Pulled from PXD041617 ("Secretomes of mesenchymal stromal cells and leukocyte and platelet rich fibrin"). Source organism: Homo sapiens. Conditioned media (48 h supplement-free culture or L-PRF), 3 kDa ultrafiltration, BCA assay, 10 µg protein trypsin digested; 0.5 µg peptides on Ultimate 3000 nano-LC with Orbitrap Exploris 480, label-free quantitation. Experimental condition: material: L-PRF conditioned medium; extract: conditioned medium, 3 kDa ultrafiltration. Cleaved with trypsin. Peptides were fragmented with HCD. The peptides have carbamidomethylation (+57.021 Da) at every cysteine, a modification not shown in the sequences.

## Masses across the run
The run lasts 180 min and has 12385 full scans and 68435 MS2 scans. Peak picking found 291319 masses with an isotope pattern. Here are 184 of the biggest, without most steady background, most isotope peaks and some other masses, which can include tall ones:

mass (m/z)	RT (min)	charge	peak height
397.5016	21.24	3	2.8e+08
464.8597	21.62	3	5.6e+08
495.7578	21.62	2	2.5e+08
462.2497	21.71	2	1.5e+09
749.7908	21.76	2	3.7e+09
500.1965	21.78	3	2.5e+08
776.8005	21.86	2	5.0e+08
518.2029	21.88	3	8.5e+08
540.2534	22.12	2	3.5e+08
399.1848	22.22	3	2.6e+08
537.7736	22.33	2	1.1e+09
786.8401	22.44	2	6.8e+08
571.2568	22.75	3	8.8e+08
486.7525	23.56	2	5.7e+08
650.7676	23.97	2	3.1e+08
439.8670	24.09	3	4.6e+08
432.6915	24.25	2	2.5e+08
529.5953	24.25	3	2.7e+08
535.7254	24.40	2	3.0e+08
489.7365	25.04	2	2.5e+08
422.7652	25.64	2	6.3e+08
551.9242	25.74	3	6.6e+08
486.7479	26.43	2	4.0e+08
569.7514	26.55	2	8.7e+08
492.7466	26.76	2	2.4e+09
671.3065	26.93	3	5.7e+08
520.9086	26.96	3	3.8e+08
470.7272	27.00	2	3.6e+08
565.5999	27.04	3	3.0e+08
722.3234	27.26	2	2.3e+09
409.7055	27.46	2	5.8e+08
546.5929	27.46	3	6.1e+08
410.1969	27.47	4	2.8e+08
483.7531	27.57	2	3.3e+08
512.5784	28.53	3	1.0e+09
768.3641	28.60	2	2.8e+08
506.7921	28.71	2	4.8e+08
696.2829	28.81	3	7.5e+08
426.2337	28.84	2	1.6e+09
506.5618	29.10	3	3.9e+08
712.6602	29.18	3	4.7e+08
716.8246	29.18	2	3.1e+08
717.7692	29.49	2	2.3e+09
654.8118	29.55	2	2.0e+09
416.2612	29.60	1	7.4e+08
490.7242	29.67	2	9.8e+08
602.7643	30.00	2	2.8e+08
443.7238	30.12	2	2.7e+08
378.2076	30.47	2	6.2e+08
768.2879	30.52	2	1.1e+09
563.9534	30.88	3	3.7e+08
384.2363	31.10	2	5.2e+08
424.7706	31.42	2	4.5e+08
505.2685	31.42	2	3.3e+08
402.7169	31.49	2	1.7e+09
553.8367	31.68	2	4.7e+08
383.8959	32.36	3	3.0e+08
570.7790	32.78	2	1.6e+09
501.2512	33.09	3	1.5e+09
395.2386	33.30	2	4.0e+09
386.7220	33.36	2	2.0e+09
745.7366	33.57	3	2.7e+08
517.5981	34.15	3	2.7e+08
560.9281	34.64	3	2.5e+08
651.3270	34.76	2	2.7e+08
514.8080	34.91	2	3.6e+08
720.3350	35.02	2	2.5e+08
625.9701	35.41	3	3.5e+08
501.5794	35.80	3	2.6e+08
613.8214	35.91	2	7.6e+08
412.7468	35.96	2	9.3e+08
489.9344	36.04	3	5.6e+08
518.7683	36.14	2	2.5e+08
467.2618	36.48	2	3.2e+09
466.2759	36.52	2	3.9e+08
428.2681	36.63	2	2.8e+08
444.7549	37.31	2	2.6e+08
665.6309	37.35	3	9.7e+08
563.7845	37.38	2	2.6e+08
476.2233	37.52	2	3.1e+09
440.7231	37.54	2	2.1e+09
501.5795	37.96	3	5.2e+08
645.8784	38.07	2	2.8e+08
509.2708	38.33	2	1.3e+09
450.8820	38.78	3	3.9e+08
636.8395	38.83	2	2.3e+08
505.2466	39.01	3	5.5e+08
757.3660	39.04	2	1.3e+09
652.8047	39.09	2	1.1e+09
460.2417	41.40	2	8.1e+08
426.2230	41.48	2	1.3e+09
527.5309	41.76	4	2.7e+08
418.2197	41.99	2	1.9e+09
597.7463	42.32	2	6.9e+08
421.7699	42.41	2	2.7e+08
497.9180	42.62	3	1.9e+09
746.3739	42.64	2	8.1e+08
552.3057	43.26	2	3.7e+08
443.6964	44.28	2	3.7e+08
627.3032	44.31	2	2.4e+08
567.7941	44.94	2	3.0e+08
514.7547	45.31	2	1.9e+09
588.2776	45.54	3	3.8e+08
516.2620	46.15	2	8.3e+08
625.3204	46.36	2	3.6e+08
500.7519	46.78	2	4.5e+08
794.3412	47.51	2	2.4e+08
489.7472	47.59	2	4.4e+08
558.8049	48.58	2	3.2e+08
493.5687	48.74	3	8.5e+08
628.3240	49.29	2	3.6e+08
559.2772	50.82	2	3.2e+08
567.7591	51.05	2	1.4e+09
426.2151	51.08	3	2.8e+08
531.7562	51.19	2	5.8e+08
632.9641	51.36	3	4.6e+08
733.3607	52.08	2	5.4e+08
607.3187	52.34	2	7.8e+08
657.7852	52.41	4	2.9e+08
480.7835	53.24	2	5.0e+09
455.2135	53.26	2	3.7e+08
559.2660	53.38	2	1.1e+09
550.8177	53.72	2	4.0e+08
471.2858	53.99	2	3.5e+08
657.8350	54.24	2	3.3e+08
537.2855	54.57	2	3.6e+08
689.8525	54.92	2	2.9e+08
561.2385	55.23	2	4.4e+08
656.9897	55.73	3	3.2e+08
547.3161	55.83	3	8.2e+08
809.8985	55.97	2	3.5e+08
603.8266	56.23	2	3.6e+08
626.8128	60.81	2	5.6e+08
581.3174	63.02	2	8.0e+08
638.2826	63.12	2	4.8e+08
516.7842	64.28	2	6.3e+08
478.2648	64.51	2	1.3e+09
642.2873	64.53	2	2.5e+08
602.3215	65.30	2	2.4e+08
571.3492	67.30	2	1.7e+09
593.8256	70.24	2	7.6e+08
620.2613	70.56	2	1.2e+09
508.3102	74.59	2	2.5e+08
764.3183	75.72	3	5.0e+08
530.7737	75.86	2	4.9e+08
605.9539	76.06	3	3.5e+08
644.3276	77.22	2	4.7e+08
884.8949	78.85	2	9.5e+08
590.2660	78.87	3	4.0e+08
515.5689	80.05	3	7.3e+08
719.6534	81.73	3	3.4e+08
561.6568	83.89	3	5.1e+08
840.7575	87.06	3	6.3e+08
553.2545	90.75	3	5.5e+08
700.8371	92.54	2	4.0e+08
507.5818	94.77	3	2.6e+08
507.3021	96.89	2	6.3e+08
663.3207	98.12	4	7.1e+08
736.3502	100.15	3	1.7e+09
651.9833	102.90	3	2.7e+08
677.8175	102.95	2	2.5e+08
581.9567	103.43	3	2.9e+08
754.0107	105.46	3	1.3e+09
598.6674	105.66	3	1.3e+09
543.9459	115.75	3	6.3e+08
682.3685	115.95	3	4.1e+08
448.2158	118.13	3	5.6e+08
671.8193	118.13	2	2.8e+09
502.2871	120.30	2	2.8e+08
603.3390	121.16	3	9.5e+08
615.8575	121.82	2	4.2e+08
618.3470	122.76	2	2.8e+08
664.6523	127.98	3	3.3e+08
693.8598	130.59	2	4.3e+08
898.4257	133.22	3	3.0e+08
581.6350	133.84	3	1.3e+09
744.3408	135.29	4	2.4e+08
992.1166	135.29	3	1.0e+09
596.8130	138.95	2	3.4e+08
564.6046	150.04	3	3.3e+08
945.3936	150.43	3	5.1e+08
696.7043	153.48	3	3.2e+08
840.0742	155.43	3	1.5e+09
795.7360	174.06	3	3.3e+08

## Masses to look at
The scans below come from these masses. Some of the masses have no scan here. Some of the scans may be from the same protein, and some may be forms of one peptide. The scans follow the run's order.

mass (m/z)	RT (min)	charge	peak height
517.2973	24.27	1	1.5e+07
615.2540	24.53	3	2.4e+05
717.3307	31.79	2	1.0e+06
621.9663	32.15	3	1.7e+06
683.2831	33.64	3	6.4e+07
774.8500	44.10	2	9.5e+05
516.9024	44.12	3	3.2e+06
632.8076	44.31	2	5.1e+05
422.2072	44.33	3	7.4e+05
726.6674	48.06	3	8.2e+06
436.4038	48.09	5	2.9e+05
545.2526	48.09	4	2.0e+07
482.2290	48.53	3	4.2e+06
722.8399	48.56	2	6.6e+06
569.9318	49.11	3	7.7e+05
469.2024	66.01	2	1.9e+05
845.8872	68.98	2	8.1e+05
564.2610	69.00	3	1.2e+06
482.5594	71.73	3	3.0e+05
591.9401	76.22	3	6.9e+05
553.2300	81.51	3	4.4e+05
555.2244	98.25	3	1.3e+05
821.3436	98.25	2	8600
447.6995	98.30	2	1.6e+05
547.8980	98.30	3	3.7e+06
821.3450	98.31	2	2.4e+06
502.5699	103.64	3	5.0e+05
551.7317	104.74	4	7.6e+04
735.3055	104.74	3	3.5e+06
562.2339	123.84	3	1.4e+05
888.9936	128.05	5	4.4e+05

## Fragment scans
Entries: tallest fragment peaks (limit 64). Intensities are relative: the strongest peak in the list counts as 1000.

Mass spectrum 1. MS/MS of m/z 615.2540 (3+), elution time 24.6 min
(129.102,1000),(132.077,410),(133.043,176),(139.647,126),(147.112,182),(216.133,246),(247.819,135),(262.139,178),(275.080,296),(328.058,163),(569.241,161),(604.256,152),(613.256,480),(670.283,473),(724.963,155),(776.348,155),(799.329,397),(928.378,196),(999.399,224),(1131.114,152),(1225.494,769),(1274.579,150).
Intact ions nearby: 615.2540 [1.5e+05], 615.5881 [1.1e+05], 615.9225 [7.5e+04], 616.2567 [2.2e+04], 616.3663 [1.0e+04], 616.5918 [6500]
Identified fragments:
129.102  y1-H2O
133.043  imm. C(cam)
147.112  y1
216.133  int(SK)
262.139  y2
275.080  b2
569.241  y4
604.256  y10-H2O++
613.256  y10++
670.283  y5
776.348  y13-H2O++
799.329  y6
928.378  y7
999.399  y8
1225.494  y10
Hits:
* NCESKPEAEETCFDK | 0.99
From: Fibronectin (FN1, P02751)

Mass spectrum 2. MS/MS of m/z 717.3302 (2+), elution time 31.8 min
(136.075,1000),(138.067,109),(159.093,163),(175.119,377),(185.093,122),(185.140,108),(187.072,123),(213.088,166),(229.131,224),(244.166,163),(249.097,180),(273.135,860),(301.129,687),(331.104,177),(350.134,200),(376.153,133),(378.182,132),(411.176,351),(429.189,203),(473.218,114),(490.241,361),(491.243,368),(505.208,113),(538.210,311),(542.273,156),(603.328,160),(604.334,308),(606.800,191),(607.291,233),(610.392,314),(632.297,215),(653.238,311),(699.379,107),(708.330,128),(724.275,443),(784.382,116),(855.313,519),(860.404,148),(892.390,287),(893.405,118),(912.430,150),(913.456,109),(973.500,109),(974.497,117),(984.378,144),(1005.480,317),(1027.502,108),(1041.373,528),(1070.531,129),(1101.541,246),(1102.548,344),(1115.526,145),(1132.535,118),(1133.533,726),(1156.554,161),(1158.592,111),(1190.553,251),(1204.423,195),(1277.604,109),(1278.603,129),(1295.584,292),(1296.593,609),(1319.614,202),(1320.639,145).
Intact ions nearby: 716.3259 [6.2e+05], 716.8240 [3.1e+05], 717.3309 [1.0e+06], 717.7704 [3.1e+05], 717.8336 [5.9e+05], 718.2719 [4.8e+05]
Identified fragments:
136.075  imm. Y
159.093  imm. W
175.119  y1
273.135  a2
301.129  b2
411.176  b3-H2O
429.189  b3
505.208  y3-NH3
542.273  b4
708.330  parent-H2O++
784.382  b6
892.390  y6
912.430  b7
1005.480  y7
1115.526  y8-H2O
1133.533  y8
1278.603  y9-H2O
1296.593  y9
Hits:
* HYQINQQW(diox)ER | 0.80
From: Fibronectin (FN1, P02751), if the peptide is right

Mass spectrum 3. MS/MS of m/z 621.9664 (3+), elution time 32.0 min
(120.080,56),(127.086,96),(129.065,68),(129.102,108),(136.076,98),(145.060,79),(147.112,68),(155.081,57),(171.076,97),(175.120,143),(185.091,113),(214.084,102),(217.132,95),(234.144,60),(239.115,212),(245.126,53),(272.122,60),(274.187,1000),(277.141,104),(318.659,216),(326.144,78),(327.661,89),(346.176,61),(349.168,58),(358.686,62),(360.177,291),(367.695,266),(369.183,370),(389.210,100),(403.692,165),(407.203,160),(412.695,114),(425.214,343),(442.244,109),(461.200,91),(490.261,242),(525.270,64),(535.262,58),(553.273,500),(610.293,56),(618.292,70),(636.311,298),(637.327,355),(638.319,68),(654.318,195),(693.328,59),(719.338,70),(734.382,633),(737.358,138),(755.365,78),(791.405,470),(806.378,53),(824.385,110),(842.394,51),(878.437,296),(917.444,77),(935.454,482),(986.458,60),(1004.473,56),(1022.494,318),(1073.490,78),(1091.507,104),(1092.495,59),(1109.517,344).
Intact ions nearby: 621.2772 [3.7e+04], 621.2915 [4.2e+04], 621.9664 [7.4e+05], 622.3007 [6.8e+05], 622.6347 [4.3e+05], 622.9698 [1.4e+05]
Identified fragments:
120.080  imm. F
127.086  int(GP-CO)
145.060  int(SG)
155.081  int(GP)
175.120  y1
217.132  int(PF-CO)
239.115  b2
245.126  int(PF)
274.187  y2
277.141  b5++
318.659  b6-H2O++
326.144  b3
327.661  b6++
346.176  int(PFT)
358.686  y6-H2O++
367.695  y6++
369.183  b7-H2O++
389.210  y3
407.203  b4-H2O
412.695  b8-H2O++
425.214  b4
461.200  int(PFTD)
490.261  y4
535.262  b5-H2O
553.273  b5
636.311  b6-H2O
637.327  y5
654.318  b6
734.382  y6
737.358  b7-H2O
755.365  b7
791.405  y7
824.385  b8-H2O
842.394  b8
878.437  y8
917.444  y9-H2O
935.454  y9
986.458  b10
1004.473  y10-H2O
1022.494  y10
1073.490  b11
1091.507  y11-H2O
1092.495  y11-NH3
1109.517  y11
Hits:
* HTSVQTTSSGSGPFTDVR | 0.99
From: Fibronectin (FN1, P02751)

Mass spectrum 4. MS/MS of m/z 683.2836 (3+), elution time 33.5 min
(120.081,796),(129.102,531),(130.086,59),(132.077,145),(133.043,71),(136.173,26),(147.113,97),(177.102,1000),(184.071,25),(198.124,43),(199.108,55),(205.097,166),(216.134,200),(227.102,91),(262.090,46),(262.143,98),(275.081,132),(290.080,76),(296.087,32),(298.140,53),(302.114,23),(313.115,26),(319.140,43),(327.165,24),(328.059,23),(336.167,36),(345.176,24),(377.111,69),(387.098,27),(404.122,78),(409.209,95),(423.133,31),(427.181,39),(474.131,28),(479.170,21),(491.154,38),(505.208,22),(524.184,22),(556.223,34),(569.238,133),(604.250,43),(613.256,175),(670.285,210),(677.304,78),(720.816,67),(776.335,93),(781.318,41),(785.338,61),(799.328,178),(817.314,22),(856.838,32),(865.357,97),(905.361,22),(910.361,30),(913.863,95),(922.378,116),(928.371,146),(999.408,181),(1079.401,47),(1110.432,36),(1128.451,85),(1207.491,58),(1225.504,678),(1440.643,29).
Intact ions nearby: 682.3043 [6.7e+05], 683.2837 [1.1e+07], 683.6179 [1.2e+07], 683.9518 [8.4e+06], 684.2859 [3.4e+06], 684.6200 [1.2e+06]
Against scan 1, the neutral mass is about 204.09 Da heavier. Recurring here: scan 1's y2, y4, y5, y6, y7, y8, y10 and y10++. Moved by the same mass: scan 1's b2 to 479.170 (b4 here).
Identified fragments:
120.081  imm. F
129.102  y1-H2O
130.086  y1-NH3
133.043  imm. C(cam)
147.113  y1
177.102  a2
198.124  int(SK-H2O)
199.108  int(PE-CO)
205.097  b2
216.134  int(SK)
227.102  int(PE)
262.143  y2
275.081  int(NC)
290.080  int(CE)
298.140  int(PEA)
302.114  b3-NH3
319.140  b3
327.165  int(ESK-H2O)
345.176  int(ESK)
377.111  int(CES)
404.122  int(NCE)
409.209  y3
423.133  int(CFD)
427.181  int(PEAE)
479.170  b4
491.154  int(NCES)
505.208  int(CESK)
524.184  int(TCFD)
556.223  int(PEAEE)
569.238  y4
604.250  y10-H2O++
613.256  y10++
670.285  y5
677.304  y11++
720.816  y12++
776.335  y13-H2O++
781.318  y6-H2O
785.338  y13++
799.328  y6
856.838  y14-NH3++
865.357  y14++
910.361  y7-H2O
913.863  y15-NH3++
922.378  y15++
928.371  y7
999.408  y8
1110.432  y9-H2O
1128.451  y9
1207.491  y10-H2O
1225.504  y10
1440.643  y12
Hits:
* GFNCESKPEAEETCFDK | 0.99
From: Fibronectin (FN1, P02751)

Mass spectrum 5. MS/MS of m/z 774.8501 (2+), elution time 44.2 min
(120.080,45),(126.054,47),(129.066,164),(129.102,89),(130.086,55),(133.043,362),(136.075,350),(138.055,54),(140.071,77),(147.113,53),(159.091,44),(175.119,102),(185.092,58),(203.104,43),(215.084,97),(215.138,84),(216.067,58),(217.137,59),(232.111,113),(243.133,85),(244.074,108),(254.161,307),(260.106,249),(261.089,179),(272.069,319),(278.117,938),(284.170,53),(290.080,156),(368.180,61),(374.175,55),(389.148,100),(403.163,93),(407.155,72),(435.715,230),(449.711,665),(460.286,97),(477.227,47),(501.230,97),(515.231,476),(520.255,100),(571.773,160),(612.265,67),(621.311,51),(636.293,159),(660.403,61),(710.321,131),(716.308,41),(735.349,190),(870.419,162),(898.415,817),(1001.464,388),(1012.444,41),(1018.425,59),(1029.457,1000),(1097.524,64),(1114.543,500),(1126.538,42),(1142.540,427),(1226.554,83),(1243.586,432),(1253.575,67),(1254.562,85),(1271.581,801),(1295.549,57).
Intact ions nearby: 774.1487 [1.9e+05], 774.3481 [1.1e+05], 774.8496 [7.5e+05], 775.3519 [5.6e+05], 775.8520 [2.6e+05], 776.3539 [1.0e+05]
Identified fragments:
133.043  imm. C(cam)
136.075  imm. Y
215.138  int(LE-CO)
243.133  int(LE)
254.161  b2
260.106  y2-H2O
272.069  int(EC-H2O)
278.117  y2
290.080  int(EC)
368.180  b7++
374.175  int(MLE)
389.148  y3-H2O
403.163  int(LEC)
407.155  y3
449.711  b8++
515.231  b9++
571.773  b10++
621.311  b5
636.293  b11++
716.308  b12++
735.349  b7
870.419  a8
898.415  b8
1001.464  a9
1029.457  b9
1114.543  a10
1142.540  b10
1243.586  a11
1253.575  b11-H2O
1254.562  b11-NH3
1271.581  b11
1295.549  y11
Hits:
* RPHETGGYMLECV | 0.99
From: Fibronectin (FN1, P02751)

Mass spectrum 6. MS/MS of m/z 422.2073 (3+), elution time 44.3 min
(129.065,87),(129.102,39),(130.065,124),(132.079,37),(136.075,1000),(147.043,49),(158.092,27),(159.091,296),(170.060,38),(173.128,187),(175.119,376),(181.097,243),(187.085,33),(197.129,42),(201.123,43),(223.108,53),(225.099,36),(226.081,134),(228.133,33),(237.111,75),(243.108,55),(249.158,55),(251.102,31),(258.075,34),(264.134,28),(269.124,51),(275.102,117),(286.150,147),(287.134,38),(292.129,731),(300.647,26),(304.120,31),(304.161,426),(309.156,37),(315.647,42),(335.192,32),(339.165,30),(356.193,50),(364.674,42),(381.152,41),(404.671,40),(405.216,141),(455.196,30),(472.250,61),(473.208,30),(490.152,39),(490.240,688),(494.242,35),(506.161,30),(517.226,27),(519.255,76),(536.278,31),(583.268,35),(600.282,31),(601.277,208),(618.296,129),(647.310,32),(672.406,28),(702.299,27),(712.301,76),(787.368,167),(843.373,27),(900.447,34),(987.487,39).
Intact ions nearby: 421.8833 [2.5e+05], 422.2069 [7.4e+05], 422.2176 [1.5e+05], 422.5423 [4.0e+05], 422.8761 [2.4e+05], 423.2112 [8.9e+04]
Identified fragments:
136.075  imm. Y
158.092  y1-NH3
159.091  imm. W
175.119  y1
228.133  int(IN)
237.111  y3-NH3++
243.108  int(NQ)
264.134  a2
275.102  b2-NH3
286.150  y2-H2O
287.134  y2-NH3
292.129  b2
300.647  y4-H2O++
304.161  y2
356.193  int(QIN)
364.674  y5-H2O++
405.216  b3
490.240  y3
519.255  b4
600.282  y4-H2O
601.277  y4-NH3
618.296  y4
647.310  b5
843.373  y6-NH3
Hits:
* YQINQQWER | 0.99
From: Fibronectin (FN1, P02751)

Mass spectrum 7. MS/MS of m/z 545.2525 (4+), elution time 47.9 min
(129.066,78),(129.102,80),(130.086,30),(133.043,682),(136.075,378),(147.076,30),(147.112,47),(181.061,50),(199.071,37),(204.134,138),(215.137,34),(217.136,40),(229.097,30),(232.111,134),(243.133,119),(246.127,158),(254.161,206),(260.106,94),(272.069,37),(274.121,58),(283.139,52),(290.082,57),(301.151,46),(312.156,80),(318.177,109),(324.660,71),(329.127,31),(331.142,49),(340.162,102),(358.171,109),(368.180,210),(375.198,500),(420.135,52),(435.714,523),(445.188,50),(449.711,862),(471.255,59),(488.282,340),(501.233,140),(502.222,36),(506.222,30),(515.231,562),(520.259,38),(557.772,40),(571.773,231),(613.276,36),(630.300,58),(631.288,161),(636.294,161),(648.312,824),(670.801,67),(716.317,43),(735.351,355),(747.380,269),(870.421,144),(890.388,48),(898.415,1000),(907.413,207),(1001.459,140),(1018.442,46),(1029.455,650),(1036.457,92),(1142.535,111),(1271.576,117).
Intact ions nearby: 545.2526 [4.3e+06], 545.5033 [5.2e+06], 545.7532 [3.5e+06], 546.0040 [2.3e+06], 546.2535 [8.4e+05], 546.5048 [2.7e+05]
Compared with scan 5, this peptide measures about 629.30 Da heavier. Recurring here: that scan's b8, b8++, b9, b9++, b10, b10++, b11 and b11++. Moved by the same mass: scan 5's y2 to 907.413 (y8 here), y3 to 1036.457 (y9 here).
Identified fragments:
129.102  y1-H2O
130.086  y1-NH3
133.043  imm. C(cam)
136.075  imm. Y
147.112  y1
204.134  y2
215.137  int(LE-CO)
232.111  int(CV-CO)
243.133  int(LE)
246.127  int(CL-CO)
254.161  b2
260.106  int(CV)
272.069  int(EC-H2O)
274.121  int(CL)
290.082  int(EC)
301.151  y3-NH3
318.177  y3
324.660  y6++
331.142  int(CLG)
358.171  y4-NH3
368.180  b7++
375.198  y4
420.135  int(CVC)
445.188  int(CLGN)
449.711  b8++
471.255  y5-NH3
488.282  y5
506.222  b9-H2O++
515.231  b9++
520.259  b4
571.773  b10++
631.288  y6-NH3
636.294  b11++
648.312  y6
735.351  b7
747.380  y7
870.421  a8
890.388  y8-NH3
898.415  b8
907.413  y8
1001.459  a9
1018.442  y9-H2O
1029.455  b9
1036.457  y9
1142.535  b10
1271.576  b11
Hits:
* RPHETGGYMLECVCLGNGK | 0.99
From: Fibronectin (FN1, P02751)

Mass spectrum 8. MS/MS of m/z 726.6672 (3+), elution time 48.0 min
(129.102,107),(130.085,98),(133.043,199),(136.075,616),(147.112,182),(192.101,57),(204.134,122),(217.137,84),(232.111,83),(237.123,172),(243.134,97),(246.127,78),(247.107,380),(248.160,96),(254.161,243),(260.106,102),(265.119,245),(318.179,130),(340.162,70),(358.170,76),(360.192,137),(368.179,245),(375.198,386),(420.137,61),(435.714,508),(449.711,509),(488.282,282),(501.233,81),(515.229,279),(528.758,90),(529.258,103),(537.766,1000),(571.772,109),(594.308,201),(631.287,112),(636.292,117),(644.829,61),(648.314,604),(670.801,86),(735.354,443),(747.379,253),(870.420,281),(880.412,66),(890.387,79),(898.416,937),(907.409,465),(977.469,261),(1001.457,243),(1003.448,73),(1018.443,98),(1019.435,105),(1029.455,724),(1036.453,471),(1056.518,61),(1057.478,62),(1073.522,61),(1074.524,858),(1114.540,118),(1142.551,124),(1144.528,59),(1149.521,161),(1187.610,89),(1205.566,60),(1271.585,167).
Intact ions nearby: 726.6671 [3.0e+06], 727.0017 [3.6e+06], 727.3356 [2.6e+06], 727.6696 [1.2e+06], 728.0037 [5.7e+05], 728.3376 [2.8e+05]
Same neutral mass as scan 7, in a different charge state and at about the same time. Shared peaks include that scan's y2, y3, y4, y5, y6, y7, y8 and y9.
Identified fragments:
129.102  y1-H2O
130.085  y1-NH3
133.043  imm. C(cam)
136.075  imm. Y
147.112  y1
204.134  y2
232.111  int(CV-CO)
243.134  int(LE)
254.161  b2
260.106  int(CV)
318.179  y3
358.170  y4-NH3
368.179  b7++
375.198  y4
420.137  int(CVC)
449.711  b8++
488.282  y5
515.229  b9++
571.772  b10++
631.287  y6-NH3
636.292  b11++
648.314  y6
735.354  b7
747.379  y7
870.420  a8
880.412  b8-H2O
890.387  y8-NH3
898.416  b8
907.409  y8
1001.457  a9
1018.443  y9-H2O
1019.435  y9-NH3
1029.455  b9
1036.453  y9
1114.540  a10
1142.551  b10
1271.585  b11
Hits:
* RPHETGGYMLECVCLGNGK | 0.99
From: Fibronectin (FN1, P02751)

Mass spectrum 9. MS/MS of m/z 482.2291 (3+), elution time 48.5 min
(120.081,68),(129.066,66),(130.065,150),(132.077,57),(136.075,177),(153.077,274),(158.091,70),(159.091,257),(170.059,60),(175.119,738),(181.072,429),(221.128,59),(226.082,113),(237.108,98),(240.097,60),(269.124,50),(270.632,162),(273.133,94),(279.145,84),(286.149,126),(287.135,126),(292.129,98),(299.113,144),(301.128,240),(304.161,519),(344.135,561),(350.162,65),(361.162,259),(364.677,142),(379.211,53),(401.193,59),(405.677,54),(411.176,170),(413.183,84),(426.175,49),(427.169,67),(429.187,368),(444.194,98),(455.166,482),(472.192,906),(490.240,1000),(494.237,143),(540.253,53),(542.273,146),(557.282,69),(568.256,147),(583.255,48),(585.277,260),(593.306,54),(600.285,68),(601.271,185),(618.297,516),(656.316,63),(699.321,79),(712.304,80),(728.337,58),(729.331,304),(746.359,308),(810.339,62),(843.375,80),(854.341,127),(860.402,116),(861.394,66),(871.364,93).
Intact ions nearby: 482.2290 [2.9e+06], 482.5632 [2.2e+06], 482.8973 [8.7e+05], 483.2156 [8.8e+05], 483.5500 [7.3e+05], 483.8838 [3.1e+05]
Compared with scan 6, the neutral mass is about 180.07 Da heavier. The peaks in common include scan 6's y1, y2, y3 and y4. Shifted by that mass: that scan's b2 to 472.192 (b3 here), b3 to 585.277 (b4 here), b4 to 699.321 (b5 here).
Identified fragments:
136.075  imm. Y
153.077  a1
158.091  y1-NH3
159.091  imm. W
175.119  y1
181.072  b1
237.108  y3-NH3++
286.149  y2-H2O
287.135  y2-NH3
292.129  int(YQ)
304.161  y2
344.135  b2
350.162  b5++
364.677  y5-H2O++
405.677  b6-NH3++
444.194  a3
455.166  b3-NH3
472.192  b3
490.240  y3
542.273  y8-H2O++
557.282  a4
568.256  b4-NH3
585.277  b4
600.285  y4-H2O
601.271  y4-NH3
618.297  y4
699.321  b5
729.331  y5-NH3
746.359  y5
843.375  y6-NH3
860.402  y6
Hits:
* (carb)-HYQINQQWER | 0.90
From: Fibronectin (FN1, P02751)

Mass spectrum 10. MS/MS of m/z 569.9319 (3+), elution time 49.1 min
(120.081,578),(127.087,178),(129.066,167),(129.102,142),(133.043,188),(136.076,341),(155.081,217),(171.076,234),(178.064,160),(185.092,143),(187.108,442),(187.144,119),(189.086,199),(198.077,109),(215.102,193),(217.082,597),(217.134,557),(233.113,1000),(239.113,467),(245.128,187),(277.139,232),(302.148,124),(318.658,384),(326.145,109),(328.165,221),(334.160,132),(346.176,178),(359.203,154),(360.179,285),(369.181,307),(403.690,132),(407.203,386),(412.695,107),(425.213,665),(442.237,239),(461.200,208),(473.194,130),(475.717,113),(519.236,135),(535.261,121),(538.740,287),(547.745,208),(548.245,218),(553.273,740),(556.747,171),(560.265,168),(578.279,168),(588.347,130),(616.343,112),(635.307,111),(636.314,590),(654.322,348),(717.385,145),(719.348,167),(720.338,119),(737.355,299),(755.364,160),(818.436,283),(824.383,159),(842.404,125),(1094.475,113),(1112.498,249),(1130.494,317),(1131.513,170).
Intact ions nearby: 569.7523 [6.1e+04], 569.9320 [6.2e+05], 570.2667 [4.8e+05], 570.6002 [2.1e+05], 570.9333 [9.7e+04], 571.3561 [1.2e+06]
Relative to scan 3, this peptide measures about 156.10 Da lighter. Shared peaks include that scan's b2, b3, b4, b5, b5++, b6, b7 and b8. Moved by the same mass: scan 3's y3 to 233.113 (y2 here), y4 to 334.160 (y3 here), y6 to 578.279 (y5 here), y7 to 635.307 (y6 here).
Identified fragments:
120.081  imm. F
127.087  int(GP-CO)
155.081  int(GP)
171.076  int(TS-H2O)
187.108  int(SV)
189.086  int(TS)
215.102  y2-H2O
217.082  int(TD)
217.134  int(PF-CO)
233.113  y2
239.113  b2
245.128  int(PF)
277.139  b5++
302.148  int(GPF)
318.658  b6-H2O++
326.145  b3
328.165  int(PFT-H2O)
334.160  y3
346.176  int(PFT)
369.181  b7-H2O++
407.203  b4-H2O
412.695  b8-H2O++
425.213  b4
461.200  int(PFTD)
535.261  b5-H2O
553.273  b5
556.747  b12-H2O++
560.265  y5-H2O
578.279  y5
635.307  y6
636.314  b6-H2O
654.322  b6
737.355  b7-H2O
755.364  b7
824.383  b8-H2O
842.404  b8
1112.498  b12-H2O
1130.494  b12
Hits:
* HTSVQTTSSGSGPFTDV | 0.99
From: Fibronectin (FN1, P02751)

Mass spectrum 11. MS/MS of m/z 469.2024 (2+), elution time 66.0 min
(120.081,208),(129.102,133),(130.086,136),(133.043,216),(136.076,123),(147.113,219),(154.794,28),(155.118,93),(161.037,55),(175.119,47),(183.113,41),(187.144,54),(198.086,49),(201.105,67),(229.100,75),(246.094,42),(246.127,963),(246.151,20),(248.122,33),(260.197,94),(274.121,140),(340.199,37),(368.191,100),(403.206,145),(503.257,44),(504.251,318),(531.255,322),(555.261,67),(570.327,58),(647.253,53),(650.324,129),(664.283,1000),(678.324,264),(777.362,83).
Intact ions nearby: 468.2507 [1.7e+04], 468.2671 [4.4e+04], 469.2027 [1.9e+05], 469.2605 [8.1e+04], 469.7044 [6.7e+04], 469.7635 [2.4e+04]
Identified fragments:
133.043  a1
175.119  y1
246.127  a2
274.121  b2
403.206  y4
504.251  y5
647.253  y6-NH3
664.283  y6
777.362  y7
Hits:
* CICTGNGR | 0.99
From: Fibronectin (FN1, P02751)

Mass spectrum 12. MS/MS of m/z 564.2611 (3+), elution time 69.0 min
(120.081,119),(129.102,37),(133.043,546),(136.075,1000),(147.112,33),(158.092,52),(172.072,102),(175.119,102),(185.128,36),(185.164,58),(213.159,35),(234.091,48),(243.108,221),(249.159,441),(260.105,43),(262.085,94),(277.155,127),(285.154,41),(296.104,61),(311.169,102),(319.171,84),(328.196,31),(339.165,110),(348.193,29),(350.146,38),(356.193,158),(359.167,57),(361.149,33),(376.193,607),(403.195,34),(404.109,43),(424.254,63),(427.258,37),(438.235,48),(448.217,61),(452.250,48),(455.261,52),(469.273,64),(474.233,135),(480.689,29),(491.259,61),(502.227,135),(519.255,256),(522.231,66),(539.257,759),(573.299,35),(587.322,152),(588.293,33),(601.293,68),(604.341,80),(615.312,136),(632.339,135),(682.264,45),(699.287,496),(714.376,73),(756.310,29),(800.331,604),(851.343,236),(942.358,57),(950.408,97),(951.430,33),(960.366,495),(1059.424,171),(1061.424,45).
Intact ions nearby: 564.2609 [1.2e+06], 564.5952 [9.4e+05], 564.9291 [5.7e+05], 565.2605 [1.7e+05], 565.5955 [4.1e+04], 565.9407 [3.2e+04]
Identified fragments:
133.043  imm. C(cam)
136.075  imm. Y
158.092  y1-NH3
172.072  int(GN)
175.119  y1
185.128  int(AL)
185.164  int(LV-CO)
213.159  int(LV)
234.091  int(CT-CO)
243.108  int(GNA)
249.159  a2
260.105  int(VC)
262.085  int(CT)
277.155  b2
285.154  int(LGN)
319.171  y3
350.146  y6++
356.193  int(LGNA)
359.167  y4-NH3
376.193  y4
448.217  b4
474.233  int(LVCT)
480.689  y8++
491.259  a5
502.227  b5-NH3
519.255  b5
522.231  y5-NH3
539.257  y5
604.341  a6
615.312  b6-NH3
632.339  b6
682.264  y6-NH3
699.287  y6
714.376  b7-NH3
800.331  y7
942.358  y8-H2O
960.366  y8
1059.424  y9
Hits:
* YLGNALVCTCYGGSR | 0.99
From: Fibronectin (FN1, P02751)

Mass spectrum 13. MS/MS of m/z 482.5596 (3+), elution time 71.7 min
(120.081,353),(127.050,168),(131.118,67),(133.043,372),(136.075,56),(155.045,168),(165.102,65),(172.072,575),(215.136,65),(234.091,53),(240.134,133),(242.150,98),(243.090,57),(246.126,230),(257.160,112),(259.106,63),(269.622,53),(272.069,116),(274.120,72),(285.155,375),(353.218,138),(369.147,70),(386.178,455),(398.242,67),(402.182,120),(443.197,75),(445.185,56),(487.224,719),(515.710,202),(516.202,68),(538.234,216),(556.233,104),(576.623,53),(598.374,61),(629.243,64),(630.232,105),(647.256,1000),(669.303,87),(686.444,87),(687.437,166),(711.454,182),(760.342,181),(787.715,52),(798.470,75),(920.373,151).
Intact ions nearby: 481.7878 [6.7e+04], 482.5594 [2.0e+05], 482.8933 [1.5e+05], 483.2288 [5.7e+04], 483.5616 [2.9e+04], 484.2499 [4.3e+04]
Identified fragments:
133.043  imm. C(cam)
155.045  b2-NH3
172.072  b2
242.150  int(LQ)
246.126  int(CI-CO)
257.160  a3
274.120  int(CI)
285.155  b3
386.178  y4
398.242  b4
402.182  int(LQC)
487.224  y5
515.710  y9-H2O++
516.202  y9-NH3++
629.243  y6-H2O
630.232  y6-NH3
647.256  y6
669.303  b6-NH3
760.342  y7
920.373  y8
Hits:
* GNLLQCICTGN(-nh3)GR | 0.70
From: Fibronectin (FN1, P02751), if the peptide is right

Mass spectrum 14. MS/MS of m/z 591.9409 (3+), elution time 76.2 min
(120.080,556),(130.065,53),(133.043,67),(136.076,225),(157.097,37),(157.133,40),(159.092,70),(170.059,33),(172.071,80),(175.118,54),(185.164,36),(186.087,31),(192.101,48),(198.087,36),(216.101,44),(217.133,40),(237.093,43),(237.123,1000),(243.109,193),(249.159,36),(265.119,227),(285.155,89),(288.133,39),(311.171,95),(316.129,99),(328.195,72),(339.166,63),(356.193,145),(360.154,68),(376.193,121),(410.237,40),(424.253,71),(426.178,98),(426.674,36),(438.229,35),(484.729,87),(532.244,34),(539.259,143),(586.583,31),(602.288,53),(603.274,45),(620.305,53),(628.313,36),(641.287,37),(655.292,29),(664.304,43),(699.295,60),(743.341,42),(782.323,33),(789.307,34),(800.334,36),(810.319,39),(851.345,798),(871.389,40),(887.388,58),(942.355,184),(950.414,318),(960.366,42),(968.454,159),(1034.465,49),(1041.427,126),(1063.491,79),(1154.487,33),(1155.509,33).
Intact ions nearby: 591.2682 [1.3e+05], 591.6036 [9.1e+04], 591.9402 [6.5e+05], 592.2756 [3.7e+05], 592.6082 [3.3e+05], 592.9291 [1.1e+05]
Identified fragments: -
Hits: unidentified

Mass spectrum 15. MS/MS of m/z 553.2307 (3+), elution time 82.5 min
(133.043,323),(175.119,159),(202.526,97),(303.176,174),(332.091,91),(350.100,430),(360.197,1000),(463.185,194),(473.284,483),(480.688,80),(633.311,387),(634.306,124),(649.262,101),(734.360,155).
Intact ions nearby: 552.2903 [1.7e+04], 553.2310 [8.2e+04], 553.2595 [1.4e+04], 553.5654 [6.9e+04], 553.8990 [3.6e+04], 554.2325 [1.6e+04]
Identified fragments:
133.043  imm. C(cam)
175.119  y1
303.176  y3
332.091  b3-H2O
350.100  b3
360.197  y4
463.185  b4
473.284  y5
633.311  y6
649.262  b5
734.360  y7
Hits:
* DSM(ox)IWDCTCIGAGR | 0.99
From: Fibronectin (FN1, P02751)

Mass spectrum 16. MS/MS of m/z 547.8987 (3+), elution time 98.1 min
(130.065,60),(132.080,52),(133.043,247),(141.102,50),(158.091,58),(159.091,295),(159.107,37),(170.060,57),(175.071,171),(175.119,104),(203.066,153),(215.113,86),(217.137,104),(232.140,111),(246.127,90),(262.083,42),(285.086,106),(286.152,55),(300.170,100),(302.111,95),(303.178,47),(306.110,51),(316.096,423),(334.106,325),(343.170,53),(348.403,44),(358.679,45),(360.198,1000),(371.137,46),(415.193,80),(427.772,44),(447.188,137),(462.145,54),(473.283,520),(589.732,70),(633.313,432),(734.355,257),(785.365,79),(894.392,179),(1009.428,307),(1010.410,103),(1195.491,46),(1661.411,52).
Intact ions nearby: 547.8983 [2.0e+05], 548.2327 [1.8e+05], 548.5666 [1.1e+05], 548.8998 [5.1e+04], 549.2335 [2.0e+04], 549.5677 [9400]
Relative to scan 15, the neutral mass is about 16.00 Da lighter. Shared peaks include scan 15's y1, y3, y4, y5, y6 and y7. Moved by the same mass: scan 15's b3 to 334.106, b4 to 447.188.
Identified fragments:
133.043  imm. C(cam)
158.091  y1-NH3
159.091  imm. W
175.071  a2
175.119  y1
203.066  b2
215.113  y2-NH3
232.140  y2
286.152  y3-NH3
300.170  int(IW)
302.111  int(WD)
303.178  y3
306.110  a3
316.096  b3-H2O
334.106  b3
343.170  y4-NH3
358.679  y7-H2O++
360.198  y4
447.188  b4
462.145  int(WDC)
473.283  y5
633.313  y6
734.355  y7
894.392  y8
1195.491  y10
Hits:
* DSMIWDCTCIGAGR | 0.99
From: Fibronectin (FN1, P02751)

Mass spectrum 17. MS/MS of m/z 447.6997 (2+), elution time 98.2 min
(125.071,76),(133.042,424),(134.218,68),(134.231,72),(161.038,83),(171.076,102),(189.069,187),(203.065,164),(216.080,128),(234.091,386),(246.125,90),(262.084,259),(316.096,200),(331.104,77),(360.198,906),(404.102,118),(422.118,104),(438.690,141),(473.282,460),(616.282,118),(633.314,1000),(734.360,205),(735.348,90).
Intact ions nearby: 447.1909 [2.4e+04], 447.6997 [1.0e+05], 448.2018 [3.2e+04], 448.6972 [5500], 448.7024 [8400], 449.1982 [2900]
Compared with scan 16, the neutral mass is about 747.29 Da lighter. The two peak together, so the shorter may have broken off the longer in the ion source. The peaks in common include that scan's y4, y5, y6 and y7.
Identified fragments:
133.042  a1
234.091  a2
262.084  b2
360.198  y4
404.102  b3-H2O
422.118  b3
438.690  parent-H2O++
473.282  y5
616.282  y6-NH3
633.314  y6
734.360  y7
Hits:
* CTCIGAGR | 0.99
From: Fibronectin (FN1, P02751)

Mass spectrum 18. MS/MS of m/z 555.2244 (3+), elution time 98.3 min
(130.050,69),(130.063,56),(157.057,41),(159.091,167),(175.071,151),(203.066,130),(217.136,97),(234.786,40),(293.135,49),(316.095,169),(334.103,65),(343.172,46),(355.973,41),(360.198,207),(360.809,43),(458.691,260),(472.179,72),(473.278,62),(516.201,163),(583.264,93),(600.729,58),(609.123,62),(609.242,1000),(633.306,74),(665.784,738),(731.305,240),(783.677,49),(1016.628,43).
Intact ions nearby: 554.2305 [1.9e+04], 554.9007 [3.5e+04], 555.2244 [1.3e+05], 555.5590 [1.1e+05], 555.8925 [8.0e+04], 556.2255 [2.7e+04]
Compared with scan 16, the neutral mass is about 21.98 Da heavier. Recurring here: that scan's b2, b3, y4, y5 and y6.
Identified fragments:
159.091  imm. W
175.071  a2
203.066  b2
316.095  b3-H2O
334.103  b3
343.172  y4-NH3
360.198  y4
473.278  y5
516.201  y9++
600.729  y10-NH3++
609.242  y10++
633.306  y6
665.784  y11++
731.305  y12++
Hits:
* DSMIWDCTCIGAGR with a sodium ion in place of a proton (+21.982 Da) (unlocalised) | 0.90
From: Fibronectin (FN1, P02751)

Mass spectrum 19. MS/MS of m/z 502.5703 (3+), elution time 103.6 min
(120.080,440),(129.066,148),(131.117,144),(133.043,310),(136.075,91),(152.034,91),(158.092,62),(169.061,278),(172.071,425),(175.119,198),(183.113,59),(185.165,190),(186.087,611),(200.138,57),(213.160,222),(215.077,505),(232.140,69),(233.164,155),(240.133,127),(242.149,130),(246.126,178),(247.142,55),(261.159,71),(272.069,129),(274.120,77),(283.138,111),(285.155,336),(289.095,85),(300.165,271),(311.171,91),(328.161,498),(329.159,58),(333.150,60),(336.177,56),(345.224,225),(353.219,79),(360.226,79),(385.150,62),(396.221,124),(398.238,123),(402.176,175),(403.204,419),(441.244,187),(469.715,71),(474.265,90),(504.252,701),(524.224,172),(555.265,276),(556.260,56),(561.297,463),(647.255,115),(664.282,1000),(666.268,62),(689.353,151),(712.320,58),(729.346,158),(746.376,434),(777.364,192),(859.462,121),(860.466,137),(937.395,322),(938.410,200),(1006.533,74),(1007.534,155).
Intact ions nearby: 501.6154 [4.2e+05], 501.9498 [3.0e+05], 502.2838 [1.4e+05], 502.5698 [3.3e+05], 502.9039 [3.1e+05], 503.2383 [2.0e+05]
Relative to scan 11, this peptide measures about 568.30 Da heavier. Recurring here: that scan's y1, y4, y5, y6 and y7.
Identified fragments:
133.043  imm. C(cam)
158.092  y1-NH3
175.119  y1
215.077  b2
232.140  y2
300.165  a3
328.161  b3
329.159  y3-NH3
402.176  int(LQC)
403.204  y4
441.244  b4
504.252  y5
524.224  y9-H2O++
647.255  y6-NH3
664.282  y6
777.364  y7
937.395  y8
Hits:
* (carb)-GNLLQCICTGNGR | 0.85
From: Fibronectin (FN1, P02751)

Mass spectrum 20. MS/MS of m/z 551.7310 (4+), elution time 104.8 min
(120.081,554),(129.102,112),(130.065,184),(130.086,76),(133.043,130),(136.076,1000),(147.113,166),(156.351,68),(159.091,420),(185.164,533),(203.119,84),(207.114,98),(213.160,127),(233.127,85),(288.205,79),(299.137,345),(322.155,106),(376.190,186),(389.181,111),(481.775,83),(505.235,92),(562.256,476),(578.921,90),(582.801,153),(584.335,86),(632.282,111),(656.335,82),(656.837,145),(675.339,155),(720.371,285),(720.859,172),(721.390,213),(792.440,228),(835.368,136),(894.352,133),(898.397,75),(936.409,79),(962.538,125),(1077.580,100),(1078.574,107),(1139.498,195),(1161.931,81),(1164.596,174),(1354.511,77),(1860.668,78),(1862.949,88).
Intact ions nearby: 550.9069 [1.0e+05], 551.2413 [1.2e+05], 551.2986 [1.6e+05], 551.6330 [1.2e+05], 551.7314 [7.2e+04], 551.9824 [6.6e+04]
Identified fragments:
133.043  imm. C(cam)
136.076  imm. Y
159.091  imm. W
233.127  a2
376.190  y4
389.181  b3
505.235  y5
562.256  y6
632.282  b5
675.339  y7
835.368  y8
894.352  b7
936.409  y9
Hits:
* PYQGWMMVDCTCLGEGSGR | 0.99
From: Fibronectin (FN1, P02751)

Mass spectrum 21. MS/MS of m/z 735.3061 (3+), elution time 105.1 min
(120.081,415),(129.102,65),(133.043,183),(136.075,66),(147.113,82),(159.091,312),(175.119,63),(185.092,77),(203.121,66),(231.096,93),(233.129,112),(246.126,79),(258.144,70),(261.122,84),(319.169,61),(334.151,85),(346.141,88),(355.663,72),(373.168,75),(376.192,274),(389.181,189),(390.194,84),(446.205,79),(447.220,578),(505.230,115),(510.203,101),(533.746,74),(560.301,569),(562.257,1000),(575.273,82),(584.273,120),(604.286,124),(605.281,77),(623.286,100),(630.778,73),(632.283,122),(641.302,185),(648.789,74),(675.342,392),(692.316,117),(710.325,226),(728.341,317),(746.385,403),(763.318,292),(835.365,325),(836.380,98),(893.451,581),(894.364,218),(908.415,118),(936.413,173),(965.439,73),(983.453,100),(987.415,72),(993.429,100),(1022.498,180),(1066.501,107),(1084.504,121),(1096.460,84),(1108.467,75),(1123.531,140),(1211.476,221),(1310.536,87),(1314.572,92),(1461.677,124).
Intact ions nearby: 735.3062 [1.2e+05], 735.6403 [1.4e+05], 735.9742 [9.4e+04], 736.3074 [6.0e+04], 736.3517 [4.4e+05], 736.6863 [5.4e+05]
Same neutral mass as scan 20, in a different charge state and at about the same time. Recurring here: that scan's b5, b7, y4, y5, y6, y7, y8 and y9.
Identified fragments:
133.043  imm. C(cam)
136.075  imm. Y
159.091  imm. W
175.119  y1
233.129  a2
261.122  b2
319.169  y3
346.141  int(MVD)
376.192  y4
389.181  b3
446.205  b4
505.230  y5
562.257  y6
604.286  a5
632.283  b5
675.342  y7
763.318  b6
835.365  y8
894.364  b7
936.413  y9
965.439  a8
993.429  b8
1096.460  y10
1108.467  b9
1211.476  y11
1310.536  y12
Hits:
* PYQGWMMVDCTCLGEGSGR | 0.99
From: Fibronectin (FN1, P02751)

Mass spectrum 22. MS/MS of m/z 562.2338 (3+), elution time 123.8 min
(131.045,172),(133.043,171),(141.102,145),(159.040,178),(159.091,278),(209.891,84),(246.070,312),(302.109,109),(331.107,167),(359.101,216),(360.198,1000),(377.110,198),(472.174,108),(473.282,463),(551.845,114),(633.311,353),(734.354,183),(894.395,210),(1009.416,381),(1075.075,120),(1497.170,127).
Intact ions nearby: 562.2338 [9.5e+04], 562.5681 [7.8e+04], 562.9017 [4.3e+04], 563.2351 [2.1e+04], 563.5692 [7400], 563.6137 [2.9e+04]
Against scan 16, this peptide measures about 43.01 Da heavier. Shared peaks include that scan's y4, y5, y6, y7 and y8. Shifted by that mass: that scan's b2 to 246.070, b3 to 377.110.
Identified fragments:
131.045  a1
133.043  imm. C(cam)
159.040  b1
159.091  imm. W
246.070  b2
359.101  b3-H2O
360.198  y4
377.110  b3
473.282  y5
633.311  y6
734.354  y7
894.395  y8
1009.416  y9
Hits:
* (carb)-DSMIWDCTCIGAGR | 0.85
From: Fibronectin (FN1, P02751)

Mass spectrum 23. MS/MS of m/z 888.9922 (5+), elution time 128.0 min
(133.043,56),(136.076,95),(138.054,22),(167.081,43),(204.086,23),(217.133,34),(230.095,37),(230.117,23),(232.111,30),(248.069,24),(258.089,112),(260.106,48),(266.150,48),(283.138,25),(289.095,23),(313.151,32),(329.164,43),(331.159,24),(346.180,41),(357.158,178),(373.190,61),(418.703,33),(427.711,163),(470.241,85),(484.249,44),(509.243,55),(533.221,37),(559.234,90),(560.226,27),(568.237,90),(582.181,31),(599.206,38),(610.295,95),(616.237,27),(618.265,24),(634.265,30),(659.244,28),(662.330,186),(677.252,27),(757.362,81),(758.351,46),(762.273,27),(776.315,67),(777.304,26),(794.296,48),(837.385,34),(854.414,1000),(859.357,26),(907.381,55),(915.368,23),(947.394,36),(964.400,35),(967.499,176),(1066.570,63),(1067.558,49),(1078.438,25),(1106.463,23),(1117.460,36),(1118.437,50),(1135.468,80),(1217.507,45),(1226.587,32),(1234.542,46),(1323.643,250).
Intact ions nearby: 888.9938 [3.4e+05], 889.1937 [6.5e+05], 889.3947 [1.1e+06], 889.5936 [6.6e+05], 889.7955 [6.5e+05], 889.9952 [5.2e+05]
Identified fragments:
133.043  imm. C(cam)
136.076  imm. Y
230.095  int(PC-CO)
232.111  a2
248.069  int(SC)
258.089  int(PC)
260.106  b2
289.095  int(CQ)
313.151  int(TQT-H2O)
331.159  int(TQT)
346.180  y3
357.158  int(PCV)
373.190  b3
418.703  y7-H2O++
427.711  y7++
470.241  int(PCVL)
484.249  y8++
509.243  y4
533.221  b4
610.295  y5
634.265  b5
662.330  y11++
757.362  y6
794.296  b6
837.385  y7-NH3
854.414  y7
907.381  b7
964.400  b8
967.499  y8
1066.570  y9
1078.438  b9
1117.460  b10-H2O
1118.437  b10-NH3
1135.468  b10
1217.507  b11-NH3
1226.587  y10
1234.542  b11
1323.643  y11
Hits:
* QMLCTCLGNGVSCQETAVTQTYGGNSNGEPCVLPFTYNGR | 0.90
From: Fibronectin (FN1, P02751)

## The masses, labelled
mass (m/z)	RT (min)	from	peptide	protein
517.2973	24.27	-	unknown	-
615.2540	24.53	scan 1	NCESKPEAEETCFDK	FN1
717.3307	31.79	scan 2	HYQINQQW(diox)ER (uncertain)	FN1, if the peptide is right
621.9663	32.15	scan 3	HTSVQTTSSGSGPFTDVR	FN1
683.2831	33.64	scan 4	GFNCESKPEAEETCFDK	FN1
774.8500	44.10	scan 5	RPHETGGYMLECV	FN1
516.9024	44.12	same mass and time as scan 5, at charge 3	RPHETGGYMLECV	FN1
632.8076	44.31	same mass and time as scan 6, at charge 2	YQINQQWER	FN1
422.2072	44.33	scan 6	YQINQQWER	FN1
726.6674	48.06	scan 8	RPHETGGYMLECVCLGNGK	FN1
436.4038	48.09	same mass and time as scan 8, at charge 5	RPHETGGYMLECVCLGNGK	FN1
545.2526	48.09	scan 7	RPHETGGYMLECVCLGNGK	FN1
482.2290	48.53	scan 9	(carb)-HYQINQQWER	FN1
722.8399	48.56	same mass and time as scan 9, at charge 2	(carb)-HYQINQQWER	FN1
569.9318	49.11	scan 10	HTSVQTTSSGSGPFTDV	FN1
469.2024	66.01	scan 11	CICTGNGR	FN1
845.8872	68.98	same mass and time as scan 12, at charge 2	YLGNALVCTCYGGSR	FN1
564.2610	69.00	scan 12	YLGNALVCTCYGGSR	FN1
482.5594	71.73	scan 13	GNLLQCICTGN(-nh3)GR (uncertain)	FN1, if the peptide is right
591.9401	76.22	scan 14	unknown	-
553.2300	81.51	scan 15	DSM(ox)IWDCTCIGAGR	FN1
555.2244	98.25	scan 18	DSMIWDCTCIGAGR and a sodium ion in place of a proton (+21.982 Da), position not fixed by the fragments	FN1
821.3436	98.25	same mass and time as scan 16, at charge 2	DSMIWDCTCIGAGR	FN1
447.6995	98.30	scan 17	CTCIGAGR	FN1
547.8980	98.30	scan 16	DSMIWDCTCIGAGR	FN1
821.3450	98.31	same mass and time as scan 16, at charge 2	DSMIWDCTCIGAGR	FN1
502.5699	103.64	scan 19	(carb)-GNLLQCICTGNGR	FN1
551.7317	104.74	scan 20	PYQGWMMVDCTCLGEGSGR	FN1
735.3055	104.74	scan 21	PYQGWMMVDCTCLGEGSGR	FN1
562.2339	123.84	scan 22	(carb)-DSMIWDCTCIGAGR	FN1
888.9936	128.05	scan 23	QMLCTCLGNGVSCQETAVTQTYGGNSNGEPCVLPFTYNGR	FN1

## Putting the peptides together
- Scans 1, 3, 4, 5, 6, 7, 8, 9, 10, 11, 12, 15, 16, 17, 18, 19, 20, 21, 22 and 23: 15 peptides of Fibronectin (FN1, P02751). These scans cover residues 58-67, 69-100, 117-130, 156-174, 204-222, 253-265, 273-290 and 330-369 of its 2477 residues. Scans 2 and 13 may belong here too.